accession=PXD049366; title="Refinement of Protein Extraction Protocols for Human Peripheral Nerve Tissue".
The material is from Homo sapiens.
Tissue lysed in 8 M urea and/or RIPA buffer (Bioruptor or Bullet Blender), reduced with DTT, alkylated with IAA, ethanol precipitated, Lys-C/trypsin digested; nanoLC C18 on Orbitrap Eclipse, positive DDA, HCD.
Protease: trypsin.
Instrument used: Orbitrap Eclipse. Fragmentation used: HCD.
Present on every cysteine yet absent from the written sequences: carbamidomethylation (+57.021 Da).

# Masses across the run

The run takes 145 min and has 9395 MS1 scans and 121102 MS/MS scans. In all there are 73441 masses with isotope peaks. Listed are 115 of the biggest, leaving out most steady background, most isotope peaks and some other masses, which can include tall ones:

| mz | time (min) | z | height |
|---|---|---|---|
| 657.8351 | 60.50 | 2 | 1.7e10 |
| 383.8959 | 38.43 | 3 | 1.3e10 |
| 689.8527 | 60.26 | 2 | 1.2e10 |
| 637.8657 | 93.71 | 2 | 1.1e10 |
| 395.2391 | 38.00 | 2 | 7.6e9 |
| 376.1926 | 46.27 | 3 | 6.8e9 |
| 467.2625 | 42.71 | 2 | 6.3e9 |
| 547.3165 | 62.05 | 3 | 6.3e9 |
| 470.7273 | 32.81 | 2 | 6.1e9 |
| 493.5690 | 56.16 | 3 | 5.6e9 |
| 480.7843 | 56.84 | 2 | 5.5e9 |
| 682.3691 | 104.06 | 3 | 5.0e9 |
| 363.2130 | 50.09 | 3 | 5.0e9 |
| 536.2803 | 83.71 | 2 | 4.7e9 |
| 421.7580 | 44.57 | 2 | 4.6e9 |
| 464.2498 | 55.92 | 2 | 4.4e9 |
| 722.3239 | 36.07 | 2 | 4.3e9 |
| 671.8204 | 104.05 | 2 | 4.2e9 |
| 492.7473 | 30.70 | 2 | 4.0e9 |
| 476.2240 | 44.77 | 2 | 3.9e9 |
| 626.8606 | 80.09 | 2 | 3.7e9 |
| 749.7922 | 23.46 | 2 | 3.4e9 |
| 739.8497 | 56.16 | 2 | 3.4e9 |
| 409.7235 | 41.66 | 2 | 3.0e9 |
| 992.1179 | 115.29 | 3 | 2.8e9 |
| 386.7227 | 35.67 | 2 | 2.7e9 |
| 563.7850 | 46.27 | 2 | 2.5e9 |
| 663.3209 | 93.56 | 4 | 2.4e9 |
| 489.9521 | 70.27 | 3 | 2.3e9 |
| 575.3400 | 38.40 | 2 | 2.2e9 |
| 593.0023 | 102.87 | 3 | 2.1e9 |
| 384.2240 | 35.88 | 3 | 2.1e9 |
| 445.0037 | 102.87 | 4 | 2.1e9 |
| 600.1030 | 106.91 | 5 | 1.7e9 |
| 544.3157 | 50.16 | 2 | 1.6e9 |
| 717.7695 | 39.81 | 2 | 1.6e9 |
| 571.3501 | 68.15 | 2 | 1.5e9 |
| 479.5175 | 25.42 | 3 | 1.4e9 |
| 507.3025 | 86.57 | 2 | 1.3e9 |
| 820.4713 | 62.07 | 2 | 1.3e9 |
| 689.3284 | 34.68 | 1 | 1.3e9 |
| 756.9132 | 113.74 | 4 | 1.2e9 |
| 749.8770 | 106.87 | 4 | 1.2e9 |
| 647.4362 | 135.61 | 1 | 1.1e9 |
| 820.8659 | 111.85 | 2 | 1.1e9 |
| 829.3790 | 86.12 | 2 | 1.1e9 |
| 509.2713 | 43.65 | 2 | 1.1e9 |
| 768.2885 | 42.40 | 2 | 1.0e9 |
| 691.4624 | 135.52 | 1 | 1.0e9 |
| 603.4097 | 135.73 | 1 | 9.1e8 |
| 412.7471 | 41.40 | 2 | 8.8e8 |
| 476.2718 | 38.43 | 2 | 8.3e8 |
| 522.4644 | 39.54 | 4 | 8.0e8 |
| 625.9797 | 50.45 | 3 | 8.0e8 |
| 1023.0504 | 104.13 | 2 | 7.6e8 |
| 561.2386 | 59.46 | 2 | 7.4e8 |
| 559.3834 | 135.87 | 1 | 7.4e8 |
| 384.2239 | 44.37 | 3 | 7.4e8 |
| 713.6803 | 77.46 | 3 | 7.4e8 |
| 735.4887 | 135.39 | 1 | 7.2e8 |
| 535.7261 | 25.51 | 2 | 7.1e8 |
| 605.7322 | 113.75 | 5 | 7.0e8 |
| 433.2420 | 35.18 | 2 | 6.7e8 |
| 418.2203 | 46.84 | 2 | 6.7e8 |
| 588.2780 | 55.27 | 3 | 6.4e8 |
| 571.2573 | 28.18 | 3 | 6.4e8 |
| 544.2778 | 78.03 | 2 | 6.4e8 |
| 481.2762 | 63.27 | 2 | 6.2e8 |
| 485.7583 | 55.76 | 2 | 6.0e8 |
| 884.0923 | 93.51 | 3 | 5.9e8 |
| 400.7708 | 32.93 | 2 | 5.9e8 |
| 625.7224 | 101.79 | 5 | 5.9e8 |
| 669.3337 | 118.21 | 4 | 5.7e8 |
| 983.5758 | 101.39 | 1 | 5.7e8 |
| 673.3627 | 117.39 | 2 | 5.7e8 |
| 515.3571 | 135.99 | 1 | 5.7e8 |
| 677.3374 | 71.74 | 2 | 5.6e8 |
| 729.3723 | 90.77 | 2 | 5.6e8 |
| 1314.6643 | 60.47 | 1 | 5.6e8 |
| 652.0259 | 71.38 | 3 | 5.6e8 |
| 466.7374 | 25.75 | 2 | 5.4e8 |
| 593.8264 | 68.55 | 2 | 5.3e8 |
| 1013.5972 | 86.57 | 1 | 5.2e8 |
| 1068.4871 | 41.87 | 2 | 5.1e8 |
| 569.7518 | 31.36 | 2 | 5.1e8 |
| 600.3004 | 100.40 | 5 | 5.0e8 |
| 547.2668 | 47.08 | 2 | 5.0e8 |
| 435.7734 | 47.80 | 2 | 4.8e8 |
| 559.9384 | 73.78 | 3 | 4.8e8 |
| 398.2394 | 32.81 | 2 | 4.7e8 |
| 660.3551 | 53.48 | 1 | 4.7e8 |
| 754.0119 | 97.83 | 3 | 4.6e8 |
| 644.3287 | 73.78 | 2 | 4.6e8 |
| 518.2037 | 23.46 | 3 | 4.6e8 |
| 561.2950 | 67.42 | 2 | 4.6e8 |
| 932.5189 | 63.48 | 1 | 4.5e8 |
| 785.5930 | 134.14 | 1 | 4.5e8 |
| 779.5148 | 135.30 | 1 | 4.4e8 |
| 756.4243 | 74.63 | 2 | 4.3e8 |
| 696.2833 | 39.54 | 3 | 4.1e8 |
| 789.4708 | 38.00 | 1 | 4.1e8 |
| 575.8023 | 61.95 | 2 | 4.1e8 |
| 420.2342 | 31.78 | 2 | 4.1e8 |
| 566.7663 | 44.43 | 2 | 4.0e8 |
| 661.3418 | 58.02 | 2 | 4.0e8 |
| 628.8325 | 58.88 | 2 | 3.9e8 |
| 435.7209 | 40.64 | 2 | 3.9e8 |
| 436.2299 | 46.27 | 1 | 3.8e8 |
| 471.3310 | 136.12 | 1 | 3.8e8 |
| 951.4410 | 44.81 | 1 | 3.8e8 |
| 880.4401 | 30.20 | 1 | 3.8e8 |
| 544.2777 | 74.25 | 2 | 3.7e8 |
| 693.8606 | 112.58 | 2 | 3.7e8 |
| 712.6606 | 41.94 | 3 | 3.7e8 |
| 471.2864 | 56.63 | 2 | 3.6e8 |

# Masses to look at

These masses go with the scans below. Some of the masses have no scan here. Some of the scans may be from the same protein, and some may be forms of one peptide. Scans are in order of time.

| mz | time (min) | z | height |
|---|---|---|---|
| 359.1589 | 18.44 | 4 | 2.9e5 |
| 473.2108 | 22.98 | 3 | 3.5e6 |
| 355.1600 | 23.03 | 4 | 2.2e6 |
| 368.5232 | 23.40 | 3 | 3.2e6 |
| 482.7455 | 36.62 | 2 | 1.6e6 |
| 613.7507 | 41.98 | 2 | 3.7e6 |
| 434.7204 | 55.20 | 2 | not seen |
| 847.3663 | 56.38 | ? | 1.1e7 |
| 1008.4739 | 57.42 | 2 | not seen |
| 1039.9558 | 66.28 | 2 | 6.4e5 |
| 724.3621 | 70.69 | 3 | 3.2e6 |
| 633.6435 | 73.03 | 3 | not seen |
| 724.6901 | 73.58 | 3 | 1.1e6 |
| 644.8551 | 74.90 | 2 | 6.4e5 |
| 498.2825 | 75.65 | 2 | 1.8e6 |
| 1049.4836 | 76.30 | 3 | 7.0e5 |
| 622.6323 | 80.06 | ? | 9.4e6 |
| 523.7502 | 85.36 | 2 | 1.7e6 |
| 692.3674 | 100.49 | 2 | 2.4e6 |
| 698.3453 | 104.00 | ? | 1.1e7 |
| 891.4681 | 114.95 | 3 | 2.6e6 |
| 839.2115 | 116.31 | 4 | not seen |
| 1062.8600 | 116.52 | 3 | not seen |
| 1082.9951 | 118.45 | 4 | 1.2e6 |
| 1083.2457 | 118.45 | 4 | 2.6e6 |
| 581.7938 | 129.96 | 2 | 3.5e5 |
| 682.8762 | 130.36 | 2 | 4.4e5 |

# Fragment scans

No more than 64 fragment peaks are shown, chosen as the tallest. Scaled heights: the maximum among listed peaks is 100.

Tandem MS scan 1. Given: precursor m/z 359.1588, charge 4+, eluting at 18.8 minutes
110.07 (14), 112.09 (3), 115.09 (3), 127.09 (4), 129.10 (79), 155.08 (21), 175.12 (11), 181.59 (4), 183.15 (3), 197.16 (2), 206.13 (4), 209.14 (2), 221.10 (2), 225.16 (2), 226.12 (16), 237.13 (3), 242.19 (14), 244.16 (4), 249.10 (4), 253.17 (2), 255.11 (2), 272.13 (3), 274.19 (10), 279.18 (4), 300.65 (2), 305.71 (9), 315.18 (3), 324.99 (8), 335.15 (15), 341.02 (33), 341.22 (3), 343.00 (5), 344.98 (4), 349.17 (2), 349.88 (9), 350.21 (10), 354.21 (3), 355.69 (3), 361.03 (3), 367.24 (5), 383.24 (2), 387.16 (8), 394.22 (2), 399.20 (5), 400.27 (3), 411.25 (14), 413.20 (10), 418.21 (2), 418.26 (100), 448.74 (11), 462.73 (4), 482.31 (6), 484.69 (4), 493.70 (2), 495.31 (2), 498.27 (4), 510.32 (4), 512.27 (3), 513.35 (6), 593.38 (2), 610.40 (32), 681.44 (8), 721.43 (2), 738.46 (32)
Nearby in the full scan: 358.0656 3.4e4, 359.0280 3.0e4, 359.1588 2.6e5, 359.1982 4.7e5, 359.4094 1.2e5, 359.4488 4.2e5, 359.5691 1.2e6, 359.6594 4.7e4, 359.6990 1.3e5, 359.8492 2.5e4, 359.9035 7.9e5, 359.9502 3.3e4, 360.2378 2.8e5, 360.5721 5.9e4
Peak identities: 175.12 (y1+ +R), 335.15 (y2+ +C), 493.70 (b8++), 249.10 (b2-H2O+), 484.69 (b8-H2O++), 110.07 (Imm-H), 112.09 (Imm-R-NH3)
Top hit: EHEAM[Oxidation]KDELCR
Assignment confidence: fairly confident
Looks chimeric with: LKPGAPLRPK (3+, m/z 359.57): 242.19 (b2+), 244.16 (y2+), 400.27 (y3+), 513.35 (y4+), 610.40 (y5+), 681.44 (y6+), 738.46 (y7+)

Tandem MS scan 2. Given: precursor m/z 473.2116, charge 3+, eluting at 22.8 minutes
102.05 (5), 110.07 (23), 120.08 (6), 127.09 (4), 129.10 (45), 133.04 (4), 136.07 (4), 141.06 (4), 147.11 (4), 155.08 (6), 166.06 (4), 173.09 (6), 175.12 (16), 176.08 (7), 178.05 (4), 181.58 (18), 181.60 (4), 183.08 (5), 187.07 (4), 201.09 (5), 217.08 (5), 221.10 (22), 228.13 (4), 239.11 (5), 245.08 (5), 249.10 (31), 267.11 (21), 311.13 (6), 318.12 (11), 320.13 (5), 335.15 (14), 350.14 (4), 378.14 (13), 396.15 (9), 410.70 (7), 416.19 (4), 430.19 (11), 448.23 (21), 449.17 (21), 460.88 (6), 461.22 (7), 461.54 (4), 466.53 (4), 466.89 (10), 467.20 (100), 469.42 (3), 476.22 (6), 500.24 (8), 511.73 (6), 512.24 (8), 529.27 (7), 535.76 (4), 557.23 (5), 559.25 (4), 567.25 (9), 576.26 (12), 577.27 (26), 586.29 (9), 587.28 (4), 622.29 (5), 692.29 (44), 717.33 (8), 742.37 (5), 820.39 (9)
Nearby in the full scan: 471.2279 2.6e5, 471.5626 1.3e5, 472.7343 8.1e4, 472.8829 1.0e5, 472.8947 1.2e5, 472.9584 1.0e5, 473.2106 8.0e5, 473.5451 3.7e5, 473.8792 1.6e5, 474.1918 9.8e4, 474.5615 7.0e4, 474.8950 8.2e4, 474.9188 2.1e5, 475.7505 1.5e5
Peak identities: 175.12 (y1+ +R), 335.15 (y2+ +C), 448.23 (y3+ +L), 577.27 (y4+ +E), 692.29 (y5+ +D), 820.39 (y6+ +K), 410.70 (y6++), 476.22 (y7++ +M), 511.73 (y8++ +A), 576.26 (y9++ +E), 430.19 (y10+++ +H), 267.11 (b2+ +EH), 396.15 (b3+ +E), 318.12 (y2-NH3+), 567.25 (y9-H2O++), 249.10 (b2-H2O+), 378.14 (b3-H2O+), 449.17 (b4-H2O+), 102.05 (a1+), 239.11 (a2+), 467.20 (precursor-H2O+++), 217.08 (DE-CO internal), 245.08 (DE internal), 110.07 (Imm-H), 133.04 (Imm-C(cam)), 512.24 (y8++ M+1)
Top hit: EHEAMKDELCR
Assignment confidence: confident

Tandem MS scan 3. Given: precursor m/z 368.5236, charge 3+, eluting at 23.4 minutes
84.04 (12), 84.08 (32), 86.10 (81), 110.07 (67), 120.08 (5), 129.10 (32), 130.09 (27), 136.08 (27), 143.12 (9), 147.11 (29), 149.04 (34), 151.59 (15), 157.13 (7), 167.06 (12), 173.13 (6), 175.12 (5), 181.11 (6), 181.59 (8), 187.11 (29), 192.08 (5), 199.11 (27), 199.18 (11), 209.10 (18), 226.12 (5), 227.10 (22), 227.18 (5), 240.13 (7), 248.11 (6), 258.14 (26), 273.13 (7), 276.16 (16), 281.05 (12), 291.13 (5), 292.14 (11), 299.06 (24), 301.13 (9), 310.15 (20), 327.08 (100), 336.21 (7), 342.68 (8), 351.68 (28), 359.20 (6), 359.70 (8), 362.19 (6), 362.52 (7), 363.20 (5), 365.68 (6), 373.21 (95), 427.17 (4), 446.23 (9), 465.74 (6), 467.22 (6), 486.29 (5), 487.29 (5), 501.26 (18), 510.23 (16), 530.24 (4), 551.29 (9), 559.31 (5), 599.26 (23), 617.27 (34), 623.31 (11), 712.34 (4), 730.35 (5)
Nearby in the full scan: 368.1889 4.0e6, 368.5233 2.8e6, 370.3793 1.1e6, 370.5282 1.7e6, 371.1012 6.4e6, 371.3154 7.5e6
Peak identities: 147.11 (y1+ +K), 276.16 (y2+ +E), 373.21 (y3+ +P), 187.11 (y3++), 501.26 (y9++), 730.35 (b7+), 129.10 (y1-H2O+), 130.09 (y1-NH3+), 258.14 (y2-H2O+), 712.34 (b7-H2O+), 362.19 (precursor-H2O+++), 84.04 (Imm-E-H2O), 84.08 (Imm-K-NH3), 86.10 (Imm-L/I), 362.52 (precursor-H2O+++ M+1)
Top hit: TICNGIAPEK with an M+1 precursor
Assignment confidence: tentative

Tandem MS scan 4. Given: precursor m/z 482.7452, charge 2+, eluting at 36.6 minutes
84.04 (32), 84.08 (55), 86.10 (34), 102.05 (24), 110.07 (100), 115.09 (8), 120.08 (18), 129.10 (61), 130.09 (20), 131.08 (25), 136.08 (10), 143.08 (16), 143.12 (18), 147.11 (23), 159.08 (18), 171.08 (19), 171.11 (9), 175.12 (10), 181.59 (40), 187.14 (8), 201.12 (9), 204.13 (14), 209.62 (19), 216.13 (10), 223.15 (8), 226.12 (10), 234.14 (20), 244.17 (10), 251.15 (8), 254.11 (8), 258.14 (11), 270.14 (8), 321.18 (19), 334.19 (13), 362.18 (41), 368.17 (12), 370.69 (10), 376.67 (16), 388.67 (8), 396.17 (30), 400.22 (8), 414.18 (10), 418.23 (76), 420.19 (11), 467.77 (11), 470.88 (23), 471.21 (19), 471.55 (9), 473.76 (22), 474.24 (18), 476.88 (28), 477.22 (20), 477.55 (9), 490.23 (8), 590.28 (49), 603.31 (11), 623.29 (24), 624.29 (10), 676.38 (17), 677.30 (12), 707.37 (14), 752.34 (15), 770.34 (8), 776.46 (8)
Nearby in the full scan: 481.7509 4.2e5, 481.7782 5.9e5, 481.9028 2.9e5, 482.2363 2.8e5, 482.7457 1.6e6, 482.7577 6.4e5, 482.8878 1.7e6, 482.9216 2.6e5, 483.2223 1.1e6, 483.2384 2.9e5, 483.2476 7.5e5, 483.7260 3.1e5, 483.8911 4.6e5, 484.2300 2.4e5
Peak identities: 147.11 (y1+ +K), 244.17 (y2+ +P), 129.10 (y1-H2O+), 130.09 (y1-NH3+), 187.14 (a2+), 84.04 (Imm-E-H2O), 84.08 (Imm-K-NH3), 86.10 (Imm-L/I), 102.05 (Imm-E)
Top hit: TLMEVM[Oxidation]PK
Assignment confidence: tentative
Not ruled out: TLM[Oxidation]EVMPK [doubtful]
Looks chimeric with: EFHLNESGDPSSK (3+, m/z 482.89): 234.14 (y2+), 321.18 (y3+), 414.18 (b3+), 418.23 (y4+), 590.28 (y6+), 770.34 (b6+)

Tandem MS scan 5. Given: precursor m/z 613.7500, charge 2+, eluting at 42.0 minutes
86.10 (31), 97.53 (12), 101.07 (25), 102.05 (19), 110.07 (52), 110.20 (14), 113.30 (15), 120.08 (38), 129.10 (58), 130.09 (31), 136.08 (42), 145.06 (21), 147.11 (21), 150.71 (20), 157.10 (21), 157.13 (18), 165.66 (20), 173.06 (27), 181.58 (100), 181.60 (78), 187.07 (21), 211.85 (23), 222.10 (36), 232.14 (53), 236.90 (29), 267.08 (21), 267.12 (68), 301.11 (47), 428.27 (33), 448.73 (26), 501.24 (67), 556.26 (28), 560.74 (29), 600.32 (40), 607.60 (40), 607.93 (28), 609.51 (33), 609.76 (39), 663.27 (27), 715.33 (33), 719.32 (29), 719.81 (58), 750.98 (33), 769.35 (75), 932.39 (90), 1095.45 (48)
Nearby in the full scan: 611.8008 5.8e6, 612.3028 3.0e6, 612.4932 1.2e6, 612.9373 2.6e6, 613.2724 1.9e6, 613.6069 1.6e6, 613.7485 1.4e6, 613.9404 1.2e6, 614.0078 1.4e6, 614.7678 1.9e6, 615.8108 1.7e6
Peak identities: 232.14 (y2+ +GR), 501.24 (y5+ +GPD), 600.32 (y6+ +V), 715.33 (y7+ +D), 932.39 (y9+ +GC), 1095.45 (y10+ +Y), 267.12 (a2+), 136.08 (Imm-Y)
Top hit: MYGCDVGPDGR
Assignment confidence: confident

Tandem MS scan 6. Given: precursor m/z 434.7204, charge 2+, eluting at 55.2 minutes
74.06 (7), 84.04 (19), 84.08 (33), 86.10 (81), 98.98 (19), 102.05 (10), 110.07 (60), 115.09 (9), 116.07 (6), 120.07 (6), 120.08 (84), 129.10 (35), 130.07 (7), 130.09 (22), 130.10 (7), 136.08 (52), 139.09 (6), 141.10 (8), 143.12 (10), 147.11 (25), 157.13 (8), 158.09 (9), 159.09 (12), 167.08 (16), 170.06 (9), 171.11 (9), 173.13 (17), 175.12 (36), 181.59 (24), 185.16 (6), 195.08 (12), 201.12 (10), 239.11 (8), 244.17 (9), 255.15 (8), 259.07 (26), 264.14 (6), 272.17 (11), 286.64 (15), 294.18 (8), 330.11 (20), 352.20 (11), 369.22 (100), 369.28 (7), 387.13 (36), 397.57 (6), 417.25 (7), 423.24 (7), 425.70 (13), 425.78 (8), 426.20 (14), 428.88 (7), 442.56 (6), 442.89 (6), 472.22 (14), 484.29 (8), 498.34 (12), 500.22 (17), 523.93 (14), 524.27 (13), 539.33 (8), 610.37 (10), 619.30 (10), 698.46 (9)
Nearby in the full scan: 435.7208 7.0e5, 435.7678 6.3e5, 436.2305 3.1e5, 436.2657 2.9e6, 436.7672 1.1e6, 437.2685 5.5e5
Peak identities: 175.12 (y1+ +R), 272.17 (y2+ +P), 369.22 (y3+ +P), 539.33 (y5+ +GL), 610.37 (y6+ +A), 259.07 (b2+ +[Gln->pyro-Glu]-QM[Oxidation]), 330.11 (b3+ +A), 387.13 (b4+ +G), 500.22 (b5+ +L), 158.09 (y1-NH3+), 255.15 (y2-NH3+), 352.20 (y3-NH3+), 195.08 (b2-CH4SO+), 84.04 (a1+), 472.22 (a5+), 426.20 (precursor-NH3++), 86.10 (Imm-L/I)
Top hit: [Gln->pyro-Glu]-QM[Oxidation]AGLPPR
Assignment confidence: confident

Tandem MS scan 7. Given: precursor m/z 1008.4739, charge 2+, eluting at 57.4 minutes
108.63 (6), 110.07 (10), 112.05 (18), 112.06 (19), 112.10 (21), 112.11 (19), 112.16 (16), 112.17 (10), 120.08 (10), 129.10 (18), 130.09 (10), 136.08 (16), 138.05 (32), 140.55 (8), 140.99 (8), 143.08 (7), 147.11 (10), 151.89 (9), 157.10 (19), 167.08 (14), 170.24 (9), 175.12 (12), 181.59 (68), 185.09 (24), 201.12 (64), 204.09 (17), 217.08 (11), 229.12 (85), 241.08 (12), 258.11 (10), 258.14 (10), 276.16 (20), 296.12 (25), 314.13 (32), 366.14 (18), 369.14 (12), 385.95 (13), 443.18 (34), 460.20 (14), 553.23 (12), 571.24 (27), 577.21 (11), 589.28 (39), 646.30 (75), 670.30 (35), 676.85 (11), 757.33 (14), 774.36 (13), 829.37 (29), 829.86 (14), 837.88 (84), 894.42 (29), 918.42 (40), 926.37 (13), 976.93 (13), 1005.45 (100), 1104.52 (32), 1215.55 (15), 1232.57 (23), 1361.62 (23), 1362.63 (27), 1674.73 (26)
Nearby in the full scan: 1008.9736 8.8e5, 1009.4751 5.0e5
Peak identities: 147.11 (y1+ +K), 276.16 (y2+ +E), 589.28 (y5+ +PSE), 646.30 (y6+ +G), 774.36 (y7+ +Q), 918.42 (y9+ +GS), 1005.45 (y10+ +S), 1104.52 (y11+ +V), 1232.57 (y12+ +Q), 1361.62 (y13+ +E), 1674.73 (y16+ +PSE), 837.88 (y16++), 894.42 (y17++ +L), 229.12 (b2+ +VE), 129.10 (y1-H2O+), 130.09 (y1-NH3+), 258.14 (y2-H2O+), 757.33 (y7-NH3+), 1215.55 (y12-NH3+), 829.37 (y16-NH3++), 201.12 (a2+), 157.10 (PS-CO internal), 167.08 (PS-H2O internal), 185.09 (PS internal), 217.08 (SE internal), 258.11 (EQ internal), 296.12 (PSE-H2O internal), 314.13 (PSE internal), 443.18 (PSEE internal), 571.24 (PSEEQ internal), 670.30 (PSEEQV internal), 1362.63 (y13+ M+1)
Top hit: VELPSEEQVSGSQGPSEEK
Assignment confidence: confident

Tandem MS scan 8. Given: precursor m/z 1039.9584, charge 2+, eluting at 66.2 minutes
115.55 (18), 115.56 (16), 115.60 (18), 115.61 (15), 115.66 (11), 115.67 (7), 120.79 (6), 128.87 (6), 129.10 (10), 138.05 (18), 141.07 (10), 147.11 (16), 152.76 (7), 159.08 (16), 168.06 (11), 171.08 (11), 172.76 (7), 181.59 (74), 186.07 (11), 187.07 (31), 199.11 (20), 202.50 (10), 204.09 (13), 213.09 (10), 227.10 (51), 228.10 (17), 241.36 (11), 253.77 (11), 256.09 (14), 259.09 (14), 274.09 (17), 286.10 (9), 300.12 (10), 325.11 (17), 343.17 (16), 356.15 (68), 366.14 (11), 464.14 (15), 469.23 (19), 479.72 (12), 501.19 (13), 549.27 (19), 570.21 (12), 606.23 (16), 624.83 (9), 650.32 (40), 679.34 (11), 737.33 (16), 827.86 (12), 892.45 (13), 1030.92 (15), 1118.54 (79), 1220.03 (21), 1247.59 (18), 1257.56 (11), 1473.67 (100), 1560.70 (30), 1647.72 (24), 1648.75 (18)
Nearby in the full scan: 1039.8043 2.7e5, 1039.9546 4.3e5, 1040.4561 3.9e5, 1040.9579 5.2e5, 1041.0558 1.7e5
Peak identities: 147.11 (y1+ +K), 549.27 (y4+ +CLE), 650.32 (y5+ +T), 892.45 (y7+ +EI), 1118.54 (y9+ +PE), 1247.59 (y10+ +E), 1473.67 (y12+ +PE), 737.33 (y12++), 1560.70 (y13+ +S), 1647.72 (y14+ +S), 187.07 (b2+ +GE), 606.23 (b7+), 129.10 (y1-H2O+), 256.09 (b3-H2O+), 501.19 (b6-H2O+), 159.08 (a2+), 356.15 (PEE internal), 469.23 (PEEI internal)
Top hit: GESSASSPEEPEEITCLEK
Assignment confidence: confident

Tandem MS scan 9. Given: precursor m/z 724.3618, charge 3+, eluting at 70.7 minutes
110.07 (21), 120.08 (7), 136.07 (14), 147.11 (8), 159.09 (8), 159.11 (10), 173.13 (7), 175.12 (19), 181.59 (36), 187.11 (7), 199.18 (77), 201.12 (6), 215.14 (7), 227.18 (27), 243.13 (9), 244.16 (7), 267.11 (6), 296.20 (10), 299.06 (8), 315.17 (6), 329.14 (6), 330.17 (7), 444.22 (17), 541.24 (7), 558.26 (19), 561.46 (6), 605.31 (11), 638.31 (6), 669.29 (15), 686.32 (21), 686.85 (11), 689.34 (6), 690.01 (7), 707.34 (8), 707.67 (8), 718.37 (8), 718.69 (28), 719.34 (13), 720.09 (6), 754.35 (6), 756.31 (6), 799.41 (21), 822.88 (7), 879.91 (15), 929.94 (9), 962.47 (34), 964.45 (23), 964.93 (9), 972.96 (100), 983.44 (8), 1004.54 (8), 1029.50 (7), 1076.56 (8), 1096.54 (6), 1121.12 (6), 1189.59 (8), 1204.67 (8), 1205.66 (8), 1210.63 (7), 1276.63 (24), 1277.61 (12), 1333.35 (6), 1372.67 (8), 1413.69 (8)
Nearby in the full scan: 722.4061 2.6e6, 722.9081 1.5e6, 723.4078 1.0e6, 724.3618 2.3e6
Peak identities: 175.12 (y1+ +R), 444.22 (y4+ +GPD), 558.26 (y5+ +N), 686.32 (y6+ +Q), 799.41 (y7+ +L), 962.47 (y8+ +Y), 1189.59 (y10+ +NI), 1276.63 (y11+ +S), 1413.69 (y12+ +H), 707.34 (y12++), 879.91 (y15++ +DTE), 972.96 (y17++ +SV), 1029.50 (y18++ +I), 227.18 (b2+ +LI), 605.31 (b11++), 1372.67 (b12+ +Y), 686.85 (b12++), 541.24 (y5-NH3+), 669.29 (y6-NH3+), 964.45 (y17-NH3++), 296.20 (b3-H2O+), 199.18 (a2+), 718.37 (precursor-H2O+++), 718.69 (precursor-NH3+++), 159.11 (SV-CO internal), 173.13 (IS-CO internal), 187.11 (SV internal), 201.12 (IS internal), 315.17 (SNI internal), 110.07 (Imm-H), 136.07 (Imm-Y)
Top hit: LISVDTEHSNIYLQNGPDR
Assignment confidence: confident

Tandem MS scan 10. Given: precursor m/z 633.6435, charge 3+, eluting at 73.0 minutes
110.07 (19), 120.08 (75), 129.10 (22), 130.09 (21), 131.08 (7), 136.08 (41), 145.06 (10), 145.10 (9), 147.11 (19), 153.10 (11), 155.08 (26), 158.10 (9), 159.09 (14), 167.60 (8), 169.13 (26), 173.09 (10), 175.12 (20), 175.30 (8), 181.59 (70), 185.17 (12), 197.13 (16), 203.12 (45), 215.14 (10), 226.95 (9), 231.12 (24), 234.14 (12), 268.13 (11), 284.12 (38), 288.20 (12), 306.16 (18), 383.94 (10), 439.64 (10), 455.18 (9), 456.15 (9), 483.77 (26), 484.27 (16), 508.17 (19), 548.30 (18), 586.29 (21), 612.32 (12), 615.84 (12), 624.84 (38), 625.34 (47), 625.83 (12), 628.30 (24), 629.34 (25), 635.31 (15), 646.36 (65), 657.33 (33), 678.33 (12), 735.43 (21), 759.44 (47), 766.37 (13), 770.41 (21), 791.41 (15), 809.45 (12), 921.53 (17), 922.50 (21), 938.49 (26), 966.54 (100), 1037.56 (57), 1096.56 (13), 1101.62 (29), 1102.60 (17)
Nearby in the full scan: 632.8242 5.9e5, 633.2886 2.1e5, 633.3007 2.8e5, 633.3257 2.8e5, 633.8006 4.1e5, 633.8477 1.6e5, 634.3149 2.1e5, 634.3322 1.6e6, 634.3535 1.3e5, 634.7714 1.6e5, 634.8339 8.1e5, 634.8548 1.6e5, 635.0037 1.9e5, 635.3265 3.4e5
Peak identities: -
Top hit: unidentified

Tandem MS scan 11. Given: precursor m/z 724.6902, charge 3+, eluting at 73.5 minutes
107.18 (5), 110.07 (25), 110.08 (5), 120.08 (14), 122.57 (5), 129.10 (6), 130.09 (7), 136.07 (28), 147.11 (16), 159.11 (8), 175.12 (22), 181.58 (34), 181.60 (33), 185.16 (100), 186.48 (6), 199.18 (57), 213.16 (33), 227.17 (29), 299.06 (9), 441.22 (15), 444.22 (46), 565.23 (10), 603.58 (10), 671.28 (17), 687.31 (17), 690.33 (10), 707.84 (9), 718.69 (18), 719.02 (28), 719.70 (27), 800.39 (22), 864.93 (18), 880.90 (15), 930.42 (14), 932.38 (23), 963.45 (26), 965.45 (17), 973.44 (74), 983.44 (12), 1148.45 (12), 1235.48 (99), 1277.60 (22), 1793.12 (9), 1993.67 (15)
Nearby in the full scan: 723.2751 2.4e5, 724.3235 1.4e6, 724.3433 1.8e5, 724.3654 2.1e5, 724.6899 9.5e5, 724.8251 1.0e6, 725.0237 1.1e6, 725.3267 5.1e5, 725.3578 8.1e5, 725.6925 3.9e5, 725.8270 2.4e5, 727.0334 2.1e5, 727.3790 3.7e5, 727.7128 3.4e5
Compared with scan 9, the neutral mass is about 0.99 Da heavier. Shared peaks include that scan's b2+, y1+ and y4+. Moved by the same mass, divided by the ion's charge: scan 9's y6+ to 687.31, y7+ to 800.39, y8+ to 963.45, y11+ to 1277.60, y12++ to 707.84.
Peak identities: 175.12 (y1+ +R), 444.22 (y4+ +GPD), 687.31 (y6+ +QN[Deamidated]), 800.39 (y7+ +L), 963.45 (y8+ +Y), 1277.60 (y11+ +SNI), 707.84 (y12++ +H), 973.44 (y17++), 227.17 (b2+ +LI), 864.93 (b15++), 199.18 (a2+), 718.69 (precursor-H2O+++), 719.02 (precursor-NH3+++), 110.07 (Imm-H), 136.07 (Imm-Y)
Top hit: LISVDTEHSNIYLQN[Deamidated]GPDR
Assignment confidence: fairly confident

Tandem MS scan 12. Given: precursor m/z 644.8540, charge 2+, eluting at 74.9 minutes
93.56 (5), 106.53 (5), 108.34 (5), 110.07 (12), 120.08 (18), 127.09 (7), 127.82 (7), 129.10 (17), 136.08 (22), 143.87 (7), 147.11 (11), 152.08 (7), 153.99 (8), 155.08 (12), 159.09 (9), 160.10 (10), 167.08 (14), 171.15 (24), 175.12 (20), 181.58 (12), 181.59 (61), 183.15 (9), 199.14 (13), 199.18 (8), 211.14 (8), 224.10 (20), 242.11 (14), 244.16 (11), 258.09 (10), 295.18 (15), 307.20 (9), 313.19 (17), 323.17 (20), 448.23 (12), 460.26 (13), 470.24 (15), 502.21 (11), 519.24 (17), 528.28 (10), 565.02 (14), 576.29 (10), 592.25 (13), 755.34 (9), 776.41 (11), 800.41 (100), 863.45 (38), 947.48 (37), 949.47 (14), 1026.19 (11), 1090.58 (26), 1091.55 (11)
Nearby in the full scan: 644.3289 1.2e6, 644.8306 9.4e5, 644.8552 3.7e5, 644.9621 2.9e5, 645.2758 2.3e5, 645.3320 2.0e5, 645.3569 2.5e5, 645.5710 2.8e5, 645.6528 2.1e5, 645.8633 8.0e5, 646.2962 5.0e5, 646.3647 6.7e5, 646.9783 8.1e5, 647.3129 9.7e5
Peak identities: 175.12 (y1+ +R), 448.23 (y3+ +CL), 576.29 (y4+ +Q), 776.41 (y6+ +SL), 863.45 (y7+ +S), 1090.58 (y9+ +NI), 199.14 (b2+ +VV), 313.19 (b3+ +N), 295.18 (b3-H2O+), 171.15 (a2+)
Top hit: VVNISSLQCLR
Assignment confidence: confident
Looks chimeric with: GPSVFPLAPCSR (2+, m/z 644.33): 155.08 (b2+), 242.11 (b3+), 519.24 (y4+), 800.41 (y7+), 947.48 (y8+)

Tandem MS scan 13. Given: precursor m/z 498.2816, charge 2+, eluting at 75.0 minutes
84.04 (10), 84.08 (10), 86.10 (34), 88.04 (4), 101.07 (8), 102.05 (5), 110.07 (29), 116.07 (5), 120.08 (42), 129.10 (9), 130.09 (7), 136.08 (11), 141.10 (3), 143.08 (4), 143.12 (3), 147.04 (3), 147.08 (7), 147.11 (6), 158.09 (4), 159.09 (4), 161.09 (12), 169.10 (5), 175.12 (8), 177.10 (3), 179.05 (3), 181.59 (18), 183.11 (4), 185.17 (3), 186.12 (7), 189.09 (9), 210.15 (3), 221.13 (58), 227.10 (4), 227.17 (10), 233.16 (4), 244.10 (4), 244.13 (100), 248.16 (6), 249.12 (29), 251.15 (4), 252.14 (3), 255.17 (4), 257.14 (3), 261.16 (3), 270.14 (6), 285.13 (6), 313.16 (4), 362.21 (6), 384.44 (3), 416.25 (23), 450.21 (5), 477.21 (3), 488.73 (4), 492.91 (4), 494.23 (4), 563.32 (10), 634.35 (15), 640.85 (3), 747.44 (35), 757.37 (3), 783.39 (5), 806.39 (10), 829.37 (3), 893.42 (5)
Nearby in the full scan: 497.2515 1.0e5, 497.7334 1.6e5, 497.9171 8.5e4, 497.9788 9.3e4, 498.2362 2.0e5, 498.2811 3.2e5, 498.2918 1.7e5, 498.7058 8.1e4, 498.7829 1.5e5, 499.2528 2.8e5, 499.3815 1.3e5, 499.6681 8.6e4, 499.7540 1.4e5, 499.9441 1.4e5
Peak identities: 147.11 (y1+ +K), 248.16 (y2+ +T), 416.25 (y4+ +PA), 563.32 (y5+ +F), 634.35 (y6+ +A), 747.44 (y7+ +L), 249.12 (b2+ +TF), 362.21 (b3+ +L), 129.10 (y1-H2O+), 130.09 (y1-NH3+), 221.13 (a2+), 141.10 (PA-CO internal), 169.10 (PA internal), 252.14 (PAT-H2O internal), 270.14 (PAT internal), 84.08 (Imm-K-NH3), 86.10 (Imm-L/I), 120.08 (Imm-F)
Top hit: TFLAFPATK
Assignment confidence: confident

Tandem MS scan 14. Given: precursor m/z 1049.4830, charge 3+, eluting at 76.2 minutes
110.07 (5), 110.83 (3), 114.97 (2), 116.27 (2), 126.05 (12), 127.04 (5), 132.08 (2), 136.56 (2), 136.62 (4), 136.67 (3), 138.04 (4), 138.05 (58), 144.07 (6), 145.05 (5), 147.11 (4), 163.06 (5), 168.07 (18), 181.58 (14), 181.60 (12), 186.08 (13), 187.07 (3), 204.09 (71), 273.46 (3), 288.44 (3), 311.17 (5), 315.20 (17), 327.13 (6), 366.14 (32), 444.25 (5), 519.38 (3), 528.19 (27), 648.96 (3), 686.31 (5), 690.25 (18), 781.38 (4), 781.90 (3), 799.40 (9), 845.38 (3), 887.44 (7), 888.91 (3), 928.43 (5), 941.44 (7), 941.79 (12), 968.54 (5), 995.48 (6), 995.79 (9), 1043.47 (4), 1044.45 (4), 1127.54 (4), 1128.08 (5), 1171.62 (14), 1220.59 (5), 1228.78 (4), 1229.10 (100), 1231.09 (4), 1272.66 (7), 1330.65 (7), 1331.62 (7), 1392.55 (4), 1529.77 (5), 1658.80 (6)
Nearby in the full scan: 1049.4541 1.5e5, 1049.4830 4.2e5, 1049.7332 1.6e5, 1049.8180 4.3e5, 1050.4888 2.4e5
Peak identities: 147.11 (y1+ +K), 315.20 (y3+ +PA), 444.25 (y4+ +E), 968.54 (y9+), 187.07 (b2+ +AD), 686.31 (b7+), 799.40 (b8+ +I), 928.43 (b9+ +E), 327.13 (b4-H2O+), 781.38 (b8-H2O+), 138.05 (ox HexNAc fragment), 144.07 (ox HexNAc fragment), 168.07 (ox HexNAc-2H2O), 186.08 (ox HexNAc-H2O), 204.09 (ox HexNAc), 366.14 (ox HexHexNAc), 528.19 (ox Hex2HexNAc), 887.44 (Y2+++), 941.44 (Y3+++), 995.48 (Y4+++), 1127.54 (Y0++), 1229.10 (Y1++), 1330.65 (Y2++), 311.17 (PVN internal)
Top hit: ADGTVNQIEGEATPVN[Glycan:HexNAc2Hex3]LTEPAK
Assignment confidence: fairly confident

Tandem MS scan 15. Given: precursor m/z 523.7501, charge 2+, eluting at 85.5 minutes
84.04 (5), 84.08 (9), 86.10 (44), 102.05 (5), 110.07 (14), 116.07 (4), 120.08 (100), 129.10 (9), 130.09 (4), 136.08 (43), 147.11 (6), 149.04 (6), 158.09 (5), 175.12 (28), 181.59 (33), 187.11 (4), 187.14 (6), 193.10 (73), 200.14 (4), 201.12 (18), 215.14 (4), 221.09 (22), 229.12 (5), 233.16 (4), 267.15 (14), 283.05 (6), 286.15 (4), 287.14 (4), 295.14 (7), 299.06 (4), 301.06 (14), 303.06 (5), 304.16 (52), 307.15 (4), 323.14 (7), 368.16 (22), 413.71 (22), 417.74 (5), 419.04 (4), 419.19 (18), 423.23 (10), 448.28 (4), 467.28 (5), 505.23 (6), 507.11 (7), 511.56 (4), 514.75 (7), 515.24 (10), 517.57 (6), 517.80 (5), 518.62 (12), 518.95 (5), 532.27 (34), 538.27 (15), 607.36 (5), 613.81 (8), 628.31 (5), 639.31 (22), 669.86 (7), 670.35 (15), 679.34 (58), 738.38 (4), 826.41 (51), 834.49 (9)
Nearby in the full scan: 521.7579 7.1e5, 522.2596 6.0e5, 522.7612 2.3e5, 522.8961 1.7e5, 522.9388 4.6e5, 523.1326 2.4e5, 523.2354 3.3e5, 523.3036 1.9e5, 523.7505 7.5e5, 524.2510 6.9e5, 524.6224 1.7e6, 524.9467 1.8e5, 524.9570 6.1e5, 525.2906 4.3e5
Peak identities: 175.12 (y1+ +R), 304.16 (y2+ +E), 419.19 (y3+ +D), 532.27 (y4+ +L), 679.34 (y5+ +F), 826.41 (y6+ +F), 413.71 (y6++), 221.09 (b2+ +GY), 368.16 (b3+ +F), 628.31 (b5+ +FL), 158.09 (y1-NH3+), 286.15 (y2-H2O+), 287.14 (y2-NH3+), 193.10 (a2+), 514.75 (precursor-H2O++), 515.24 (precursor-NH3++), 201.12 (LD-CO internal), 229.12 (LD internal), 267.15 (FF-CO internal), 295.14 (FF internal), 84.04 (Imm-E-H2O), 86.10 (Imm-L/I), 102.05 (Imm-E), 120.08 (Imm-F), 136.08 (Imm-Y)
Top hit: GYFFLDER
Assignment confidence: confident
Looks chimeric with: VSHLLGINVTDFTR (3+, m/z 524.62): 187.11 (b2+), 423.23 (y3+), 538.27 (y4+), 607.36 (b6+), 639.31 (y5+), 738.38 (y6+), 834.49 (b8+)

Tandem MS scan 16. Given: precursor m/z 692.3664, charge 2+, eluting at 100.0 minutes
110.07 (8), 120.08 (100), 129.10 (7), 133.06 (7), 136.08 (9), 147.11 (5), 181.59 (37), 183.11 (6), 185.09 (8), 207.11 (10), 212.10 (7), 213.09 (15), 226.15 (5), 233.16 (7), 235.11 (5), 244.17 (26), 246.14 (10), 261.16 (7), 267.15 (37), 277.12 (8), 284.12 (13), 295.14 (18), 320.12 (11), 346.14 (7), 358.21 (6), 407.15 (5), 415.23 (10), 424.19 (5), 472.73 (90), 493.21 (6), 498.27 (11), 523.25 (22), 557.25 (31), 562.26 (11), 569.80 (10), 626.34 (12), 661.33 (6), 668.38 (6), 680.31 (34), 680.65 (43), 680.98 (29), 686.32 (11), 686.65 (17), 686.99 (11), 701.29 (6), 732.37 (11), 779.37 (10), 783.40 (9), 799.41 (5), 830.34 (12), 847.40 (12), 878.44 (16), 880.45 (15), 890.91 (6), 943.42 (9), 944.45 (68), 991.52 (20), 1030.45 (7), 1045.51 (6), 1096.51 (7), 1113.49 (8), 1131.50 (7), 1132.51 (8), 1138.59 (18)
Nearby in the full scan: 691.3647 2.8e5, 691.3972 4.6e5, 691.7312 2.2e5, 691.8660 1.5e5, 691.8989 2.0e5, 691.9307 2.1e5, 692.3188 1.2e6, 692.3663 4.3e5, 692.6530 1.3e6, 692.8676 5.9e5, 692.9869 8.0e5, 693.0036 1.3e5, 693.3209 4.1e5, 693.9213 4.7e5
Peak identities: 147.11 (y1+ +K), 261.16 (y2+ +N), 1045.51 (y9+), 523.25 (y9++), 226.15 (b2+ +KP), 129.10 (y1-H2O+), 991.52 (b9-NH3+)
Top hit: KPLLWSDPADNK
Assignment confidence: fairly confident

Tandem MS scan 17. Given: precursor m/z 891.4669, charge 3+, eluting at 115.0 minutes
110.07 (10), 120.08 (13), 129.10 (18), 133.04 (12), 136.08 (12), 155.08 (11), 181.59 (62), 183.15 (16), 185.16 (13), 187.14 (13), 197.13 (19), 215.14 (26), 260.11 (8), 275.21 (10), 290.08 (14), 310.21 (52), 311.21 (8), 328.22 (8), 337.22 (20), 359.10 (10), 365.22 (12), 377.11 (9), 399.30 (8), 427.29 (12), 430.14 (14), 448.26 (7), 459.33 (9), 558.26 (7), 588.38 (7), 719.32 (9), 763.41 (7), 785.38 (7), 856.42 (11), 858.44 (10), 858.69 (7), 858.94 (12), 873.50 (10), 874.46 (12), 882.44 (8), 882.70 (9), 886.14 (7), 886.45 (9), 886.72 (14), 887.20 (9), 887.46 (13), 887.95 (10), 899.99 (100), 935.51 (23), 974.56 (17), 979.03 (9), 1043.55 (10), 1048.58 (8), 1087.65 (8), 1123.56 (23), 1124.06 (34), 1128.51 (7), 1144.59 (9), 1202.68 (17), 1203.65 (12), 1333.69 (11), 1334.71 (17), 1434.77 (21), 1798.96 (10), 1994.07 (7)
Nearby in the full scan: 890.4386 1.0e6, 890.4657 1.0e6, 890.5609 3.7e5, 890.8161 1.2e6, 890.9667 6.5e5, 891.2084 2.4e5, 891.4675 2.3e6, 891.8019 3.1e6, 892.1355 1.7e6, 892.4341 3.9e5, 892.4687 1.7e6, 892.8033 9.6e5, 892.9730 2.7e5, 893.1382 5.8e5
Peak identities: 275.21 (y2+ +KK), 459.33 (y4+ +AL), 588.38 (y5+ +E), 873.50 (y8+ +GDL), 974.56 (y9+ +T), 1087.65 (y10+ +L), 1202.68 (y11+ +D), 1333.69 (y12+ +M), 1434.77 (y13+ +T), 1798.96 (y17+), 899.99 (y17++), 935.51 (y18++ +A), 979.03 (y19++ +S), 1043.55 (y20++ +E), 1123.56 (y21++ +C), 215.14 (b2+ +LT), 328.22 (b3+ +L), 427.29 (b4+ +V), 129.10 (y1-H2O+), 197.13 (b2-H2O+), 310.21 (b3-H2O+), 785.38 (b7-H2O+), 856.42 (b8-H2O+), 187.14 (a2+), 399.30 (a4+), 155.08 (PG internal), 260.11 (VC internal), 290.08 (CE internal), 359.10 (CES-H2O internal), 365.22 (PGPI internal), 377.11 (CES internal), 133.04 (Imm-C(cam)), 1124.06 (y21++ M+1)
Top hit: LTLVCESAPGPITMDLTGDLEALKK
Assignment confidence: confident

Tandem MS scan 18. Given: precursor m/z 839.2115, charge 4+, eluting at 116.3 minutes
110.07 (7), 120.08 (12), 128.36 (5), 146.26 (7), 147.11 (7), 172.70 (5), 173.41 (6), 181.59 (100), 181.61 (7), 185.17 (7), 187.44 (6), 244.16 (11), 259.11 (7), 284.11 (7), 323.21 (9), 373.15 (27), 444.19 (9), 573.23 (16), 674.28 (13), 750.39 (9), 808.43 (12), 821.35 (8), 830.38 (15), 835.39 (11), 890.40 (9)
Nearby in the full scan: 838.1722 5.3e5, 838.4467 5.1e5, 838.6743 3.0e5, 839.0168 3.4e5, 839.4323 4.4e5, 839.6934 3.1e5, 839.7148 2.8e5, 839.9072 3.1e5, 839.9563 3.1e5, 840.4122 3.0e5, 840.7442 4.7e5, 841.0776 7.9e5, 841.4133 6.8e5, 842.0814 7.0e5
Peak identities: -
Top hit: unidentified

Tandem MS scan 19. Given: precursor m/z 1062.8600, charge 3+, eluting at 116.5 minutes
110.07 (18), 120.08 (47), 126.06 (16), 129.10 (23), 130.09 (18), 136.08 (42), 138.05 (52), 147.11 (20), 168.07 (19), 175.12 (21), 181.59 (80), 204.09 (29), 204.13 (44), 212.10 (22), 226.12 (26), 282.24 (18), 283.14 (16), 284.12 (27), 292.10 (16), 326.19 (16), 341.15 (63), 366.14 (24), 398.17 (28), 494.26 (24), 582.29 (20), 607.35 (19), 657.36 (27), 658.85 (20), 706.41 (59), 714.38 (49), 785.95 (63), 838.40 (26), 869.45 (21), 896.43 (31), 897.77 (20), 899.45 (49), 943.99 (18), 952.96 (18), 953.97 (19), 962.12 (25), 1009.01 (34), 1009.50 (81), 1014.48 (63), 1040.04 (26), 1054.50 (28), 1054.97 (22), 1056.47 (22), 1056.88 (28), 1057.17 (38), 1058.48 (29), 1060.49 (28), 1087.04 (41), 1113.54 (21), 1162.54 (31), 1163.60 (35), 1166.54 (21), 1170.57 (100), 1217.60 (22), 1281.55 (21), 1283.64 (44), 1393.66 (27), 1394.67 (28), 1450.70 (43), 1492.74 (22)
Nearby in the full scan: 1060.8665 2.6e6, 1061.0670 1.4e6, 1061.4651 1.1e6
Peak identities: 147.11 (y1+ +K), 204.13 (y2+ +G), 657.36 (y6+), 714.38 (y7+ +G), 899.45 (y9+ +GQ), 1014.48 (y10+ +N[Deamidated]), 1113.54 (y11+ +V), 1170.57 (y12+ +G), 1283.64 (y13+ +I), 706.41 (b7+), 1393.66 (b14+), 1450.70 (b15+ +G), 129.10 (y1-H2O+), 130.09 (y1-NH3+), 1057.17 (precursor-NH3+++), 212.10 (GPG internal), 226.12 (AGP internal), 283.14 (QGP internal), 341.15 (DAGP internal), 494.26 (PGPLE internal), 1394.67 (b14+ M+1)
Top hit: VPGPLEIPSGMEDAGPGADIIGVN[Deamidated]GQGPNLEGK
Assignment confidence: fairly confident

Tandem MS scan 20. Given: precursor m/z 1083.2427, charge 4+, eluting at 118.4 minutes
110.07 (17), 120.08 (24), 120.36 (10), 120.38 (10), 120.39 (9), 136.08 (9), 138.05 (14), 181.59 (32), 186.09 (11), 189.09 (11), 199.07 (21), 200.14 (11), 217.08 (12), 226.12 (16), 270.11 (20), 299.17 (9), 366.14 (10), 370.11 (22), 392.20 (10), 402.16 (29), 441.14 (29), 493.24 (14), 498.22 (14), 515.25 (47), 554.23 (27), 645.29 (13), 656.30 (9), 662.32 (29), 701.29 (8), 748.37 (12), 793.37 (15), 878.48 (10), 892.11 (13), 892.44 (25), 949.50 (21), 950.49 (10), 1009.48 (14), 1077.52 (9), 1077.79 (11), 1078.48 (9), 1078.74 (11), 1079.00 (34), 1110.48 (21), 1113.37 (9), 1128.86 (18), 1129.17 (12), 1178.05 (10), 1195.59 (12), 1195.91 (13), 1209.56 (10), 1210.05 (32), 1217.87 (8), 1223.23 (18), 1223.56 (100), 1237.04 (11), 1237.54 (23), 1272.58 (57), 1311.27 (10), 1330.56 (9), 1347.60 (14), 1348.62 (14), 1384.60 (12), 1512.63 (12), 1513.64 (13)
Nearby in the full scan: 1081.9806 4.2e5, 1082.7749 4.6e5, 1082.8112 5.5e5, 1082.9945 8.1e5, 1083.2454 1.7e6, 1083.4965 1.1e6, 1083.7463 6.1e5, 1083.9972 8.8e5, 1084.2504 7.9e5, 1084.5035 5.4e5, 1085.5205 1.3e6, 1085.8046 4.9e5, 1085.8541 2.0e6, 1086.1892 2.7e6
Peak identities: 392.20 (y4+), 493.24 (y5+ +T), 656.30 (y6+ +Y), 793.37 (y7+ +H), 1110.48 (y10+ +TTD), 1223.56 (y11+ +L), 1512.63 (y13+ +EC), 1237.04 (y22++), 1223.23 (y32+++), 217.08 (b2+ +DT), 402.16 (b4+ +AN), 515.25 (b5+ +L), 662.32 (b6+ +F), 199.07 (b2-H2O+), 270.11 (b3-H2O+), 498.22 (b5-NH3+), 645.29 (b6-NH3+), 189.09 (a2+), 1078.48 (precursor-H2O++++), 1078.74 (precursor-NH3++++), 186.09 (AN internal), 226.12 (PQ internal), 299.17 (ANL internal), 110.07 (Imm-H), 120.08 (Imm-F), 136.08 (Imm-Y), 1079.00 (precursor-NH3++++ M+1), 1237.54 (y22++ M+1), 1513.64 (y13+ M+1)
Top hit: DTANLFPQTSLTLHMWPDTEGTFNVECLTTDHYTGGMK with an M+1 precursor
Assignment confidence: tentative
Not ruled out: DTANLFPQTSLTLHMWPDTEGTFN[Deamidated]VECLTTDHYTGGMK [doubtful]

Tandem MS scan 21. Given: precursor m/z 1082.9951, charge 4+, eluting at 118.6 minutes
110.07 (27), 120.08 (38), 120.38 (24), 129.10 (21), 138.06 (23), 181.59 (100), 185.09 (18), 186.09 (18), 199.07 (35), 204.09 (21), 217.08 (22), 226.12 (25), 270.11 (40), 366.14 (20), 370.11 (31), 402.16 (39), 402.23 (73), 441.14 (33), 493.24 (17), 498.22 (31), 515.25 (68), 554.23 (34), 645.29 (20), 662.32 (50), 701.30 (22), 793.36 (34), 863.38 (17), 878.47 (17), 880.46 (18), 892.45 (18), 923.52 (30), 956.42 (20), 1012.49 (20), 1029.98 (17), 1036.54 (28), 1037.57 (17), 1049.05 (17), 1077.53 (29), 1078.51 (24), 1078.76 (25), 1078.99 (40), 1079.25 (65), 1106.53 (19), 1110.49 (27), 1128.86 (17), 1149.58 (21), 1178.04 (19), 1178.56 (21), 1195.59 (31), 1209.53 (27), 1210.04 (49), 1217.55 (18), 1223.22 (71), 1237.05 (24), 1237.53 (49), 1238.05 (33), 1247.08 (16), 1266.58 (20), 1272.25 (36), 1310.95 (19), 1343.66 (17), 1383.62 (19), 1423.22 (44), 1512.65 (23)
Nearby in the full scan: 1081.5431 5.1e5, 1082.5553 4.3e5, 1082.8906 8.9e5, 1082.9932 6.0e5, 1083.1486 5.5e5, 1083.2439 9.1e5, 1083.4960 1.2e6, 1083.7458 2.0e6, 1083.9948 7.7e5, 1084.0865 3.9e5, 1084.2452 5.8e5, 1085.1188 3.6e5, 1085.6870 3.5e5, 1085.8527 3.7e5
Peak identities: 493.24 (y5+), 793.36 (y7+ +HY), 1110.49 (y10+ +TTD), 1383.62 (y12+ +CL), 1512.65 (y13+ +E), 863.38 (y15++ +NV), 1237.05 (y22++), 1223.22 (y32+++), 1272.25 (y33+++ +F), 217.08 (b2+ +DT), 402.16 (b4+ +AN), 515.25 (b5+ +L), 662.32 (b6+ +F), 1178.56 (b21++), 129.10 (y1-H2O+), 199.07 (b2-H2O+), 270.11 (b3-H2O+), 498.22 (b5-NH3+), 645.29 (b6-NH3+), 1078.51 (precursor-H2O++++), 1078.76 (precursor-NH3++++), 110.07 (Imm-H), 120.08 (Imm-F)
Top hit: DTANLFPQTSLTLHMWPDTEGTFNVECLTTDHYTGGMK
Assignment confidence: fairly confident

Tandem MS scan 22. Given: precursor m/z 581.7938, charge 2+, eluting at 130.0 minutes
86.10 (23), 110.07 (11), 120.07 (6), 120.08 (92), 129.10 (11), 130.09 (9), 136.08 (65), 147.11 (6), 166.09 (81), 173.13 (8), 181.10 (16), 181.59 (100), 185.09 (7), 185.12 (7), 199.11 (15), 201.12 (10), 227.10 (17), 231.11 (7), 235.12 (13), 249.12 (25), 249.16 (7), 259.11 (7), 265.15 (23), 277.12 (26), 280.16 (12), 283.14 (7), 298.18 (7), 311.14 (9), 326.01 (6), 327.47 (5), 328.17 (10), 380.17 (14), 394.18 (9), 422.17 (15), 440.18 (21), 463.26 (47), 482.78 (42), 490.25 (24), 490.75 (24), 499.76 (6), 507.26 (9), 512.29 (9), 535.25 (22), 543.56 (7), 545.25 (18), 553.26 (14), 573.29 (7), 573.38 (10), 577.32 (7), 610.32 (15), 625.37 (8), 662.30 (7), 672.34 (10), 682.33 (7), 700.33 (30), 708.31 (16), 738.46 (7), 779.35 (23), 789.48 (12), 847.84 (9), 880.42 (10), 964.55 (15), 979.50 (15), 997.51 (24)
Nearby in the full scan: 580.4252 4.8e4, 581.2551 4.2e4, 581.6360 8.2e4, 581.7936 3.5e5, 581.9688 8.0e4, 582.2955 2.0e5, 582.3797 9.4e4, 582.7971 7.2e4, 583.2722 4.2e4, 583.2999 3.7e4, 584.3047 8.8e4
Peak identities: 166.09 (y1+ +F), 265.15 (y2+ +V), 463.26 (y4+ +PT), 610.32 (y5+ +F), 277.12 (b2+ +EF), 440.18 (b3+ +Y), 553.26 (b4+ +L), 700.33 (b5+ +F), 997.51 (b8+ +PTV), 259.11 (b2-H2O+), 422.17 (b3-H2O+), 535.25 (b4-H2O+), 682.33 (b5-H2O+), 880.42 (b7-H2O+), 249.12 (a2+), 672.34 (a5+), 173.13 (TV-CO internal), 181.10 (PT-H2O internal), 199.11 (PT internal), 201.12 (TV internal), 280.16 (PTV-H2O internal), 283.14 (FY-CO internal), 298.18 (PTV internal), 311.14 (FY internal), 86.10 (Imm-L/I), 120.08 (Imm-F), 136.08 (Imm-Y)
Top hit: EFYLFPTVF
Assignment confidence: confident

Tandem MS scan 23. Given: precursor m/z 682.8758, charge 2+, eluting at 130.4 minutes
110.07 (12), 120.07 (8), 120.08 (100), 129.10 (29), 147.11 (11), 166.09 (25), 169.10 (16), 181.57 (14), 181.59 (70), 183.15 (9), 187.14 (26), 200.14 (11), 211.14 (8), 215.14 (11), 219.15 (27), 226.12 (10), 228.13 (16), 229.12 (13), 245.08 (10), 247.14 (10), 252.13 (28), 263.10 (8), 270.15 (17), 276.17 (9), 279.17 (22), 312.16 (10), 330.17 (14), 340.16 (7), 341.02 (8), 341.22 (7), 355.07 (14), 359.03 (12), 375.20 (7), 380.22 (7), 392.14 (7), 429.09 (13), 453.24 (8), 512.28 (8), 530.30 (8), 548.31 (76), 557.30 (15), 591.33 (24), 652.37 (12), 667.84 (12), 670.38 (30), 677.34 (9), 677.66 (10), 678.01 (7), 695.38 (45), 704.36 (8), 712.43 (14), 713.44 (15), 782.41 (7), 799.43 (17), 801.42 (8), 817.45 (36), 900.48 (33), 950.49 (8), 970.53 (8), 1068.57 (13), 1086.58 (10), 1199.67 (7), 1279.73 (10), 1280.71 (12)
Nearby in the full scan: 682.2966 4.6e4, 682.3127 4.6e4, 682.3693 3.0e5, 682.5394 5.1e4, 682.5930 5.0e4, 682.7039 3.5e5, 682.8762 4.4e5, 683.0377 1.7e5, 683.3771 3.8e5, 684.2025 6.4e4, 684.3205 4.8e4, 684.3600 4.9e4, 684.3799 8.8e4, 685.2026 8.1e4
Peak identities: 166.09 (y1+ +F), 279.17 (y2+ +L), 380.22 (y3+ +T), 548.31 (y5+ +PA), 695.38 (y6+ +F), 229.12 (b2+ +ID), 330.17 (b3+ +T), 557.30 (b5+ +IN), 670.38 (b6+ +L), 817.45 (b7+ +F), 1086.58 (b10+ +PAT), 1199.67 (b11+ +L), 530.30 (y5-H2O+), 312.16 (b3-H2O+), 652.37 (b6-H2O+), 799.43 (b7-H2O+), 1068.57 (b10-H2O+), 169.10 (PA internal), 187.14 (TI-CO internal), 200.14 (IN-CO internal), 215.14 (TI internal), 228.13 (IN internal), 252.13 (PAT-H2O internal), 270.15 (PAT internal), 341.22 (INL internal), 375.20 (NLF internal), 120.08 (Imm-F)
Top hit: IDTINLFPATLF
Assignment confidence: confident

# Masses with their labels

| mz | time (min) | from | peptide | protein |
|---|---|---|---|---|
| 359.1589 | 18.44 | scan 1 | EHEAM[Oxidation]KDELCR | MFAP5 |
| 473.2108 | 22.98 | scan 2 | EHEAMKDELCR | MFAP5 |
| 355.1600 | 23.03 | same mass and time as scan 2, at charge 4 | EHEAMKDELCR | MFAP5 |
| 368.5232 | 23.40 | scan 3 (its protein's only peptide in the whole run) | TICNGIAPEK with an M+1 precursor (only a guess) | MTHFD2L, if the peptide is right (rests on one peptide) |
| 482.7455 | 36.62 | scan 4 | TLMEVM[Oxidation]PK (site uncertain) | CYFIP1 |
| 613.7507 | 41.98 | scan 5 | MYGCDVGPDGR | HLA-B |
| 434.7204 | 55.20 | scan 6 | [Gln->pyro-Glu]-QM[Oxidation]AGLPPR | MFAP5 |
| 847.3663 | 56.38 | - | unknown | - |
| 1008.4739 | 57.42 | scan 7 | VELPSEEQVSGSQGPSEEK | AKAP12 |
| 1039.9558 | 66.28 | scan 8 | GESSASSPEEPEEITCLEK | AKAP12 |
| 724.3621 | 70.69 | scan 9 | LISVDTEHSNIYLQNGPDR | CP |
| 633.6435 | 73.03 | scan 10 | unknown | - |
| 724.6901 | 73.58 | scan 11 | LISVDTEHSNIYLQN[Deamidated]GPDR | CP |
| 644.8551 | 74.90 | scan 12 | VVNISSLQCLR | CBR3 |
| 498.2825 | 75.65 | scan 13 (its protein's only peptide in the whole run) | TFLAFPATK | HBQ1 (or a close relative) (rests on one peptide) |
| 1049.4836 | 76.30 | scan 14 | ADGTVNQIEGEATPVN[Glycan:HexNAc2Hex3]LTEPAK | APOD |
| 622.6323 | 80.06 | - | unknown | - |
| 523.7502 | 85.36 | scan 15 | GYFFLDER | PDLIM4 |
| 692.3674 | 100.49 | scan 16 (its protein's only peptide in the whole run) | KPLLWSDPADNK | ESRRG (or a close relative) (rests on one peptide) |
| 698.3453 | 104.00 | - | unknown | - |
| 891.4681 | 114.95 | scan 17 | LTLVCESAPGPITMDLTGDLEALKK | ARHGDIB |
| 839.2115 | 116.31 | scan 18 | unknown | - |
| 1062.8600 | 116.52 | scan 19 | VPGPLEIPSGMEDAGPGADIIGVN[Deamidated]GQGPNLEGK | NES |
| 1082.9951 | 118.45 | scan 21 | DTANLFPQTSLTLHMWPDTEGTFNVECLTTDHYTGGMK | CP |
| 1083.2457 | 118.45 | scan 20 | DTANLFPQTSLTLHMWPDTEGTFNVECLTTDHYTGGMK with an M+1 precursor (uncertain) | CP, if the peptide is right |
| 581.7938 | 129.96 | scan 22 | EFYLFPTVF | CP |
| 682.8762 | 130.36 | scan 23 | IDTINLFPATLF | CP |

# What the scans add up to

- Scans 1, 2 and 6: 2 peptides of Microfibrillar-associated protein 5 (MFAP5, Q13361). These scans cover residues 131-149 of its 173 residues.
- Scans 7 and 8: 2 peptides of A-kinase anchor protein 12 (AKAP12, Q02952). These scans cover residues 377-395 and 563-581 of its 1782 residues.
- Scans 9, 11, 21, 22 and 23: 4 peptides of Ceruloplasmin (CP, P00450). These scans cover residues 44-62, 311-322, 577-585 and 673-710 of its 1065 residues. Scan 20 may belong here too.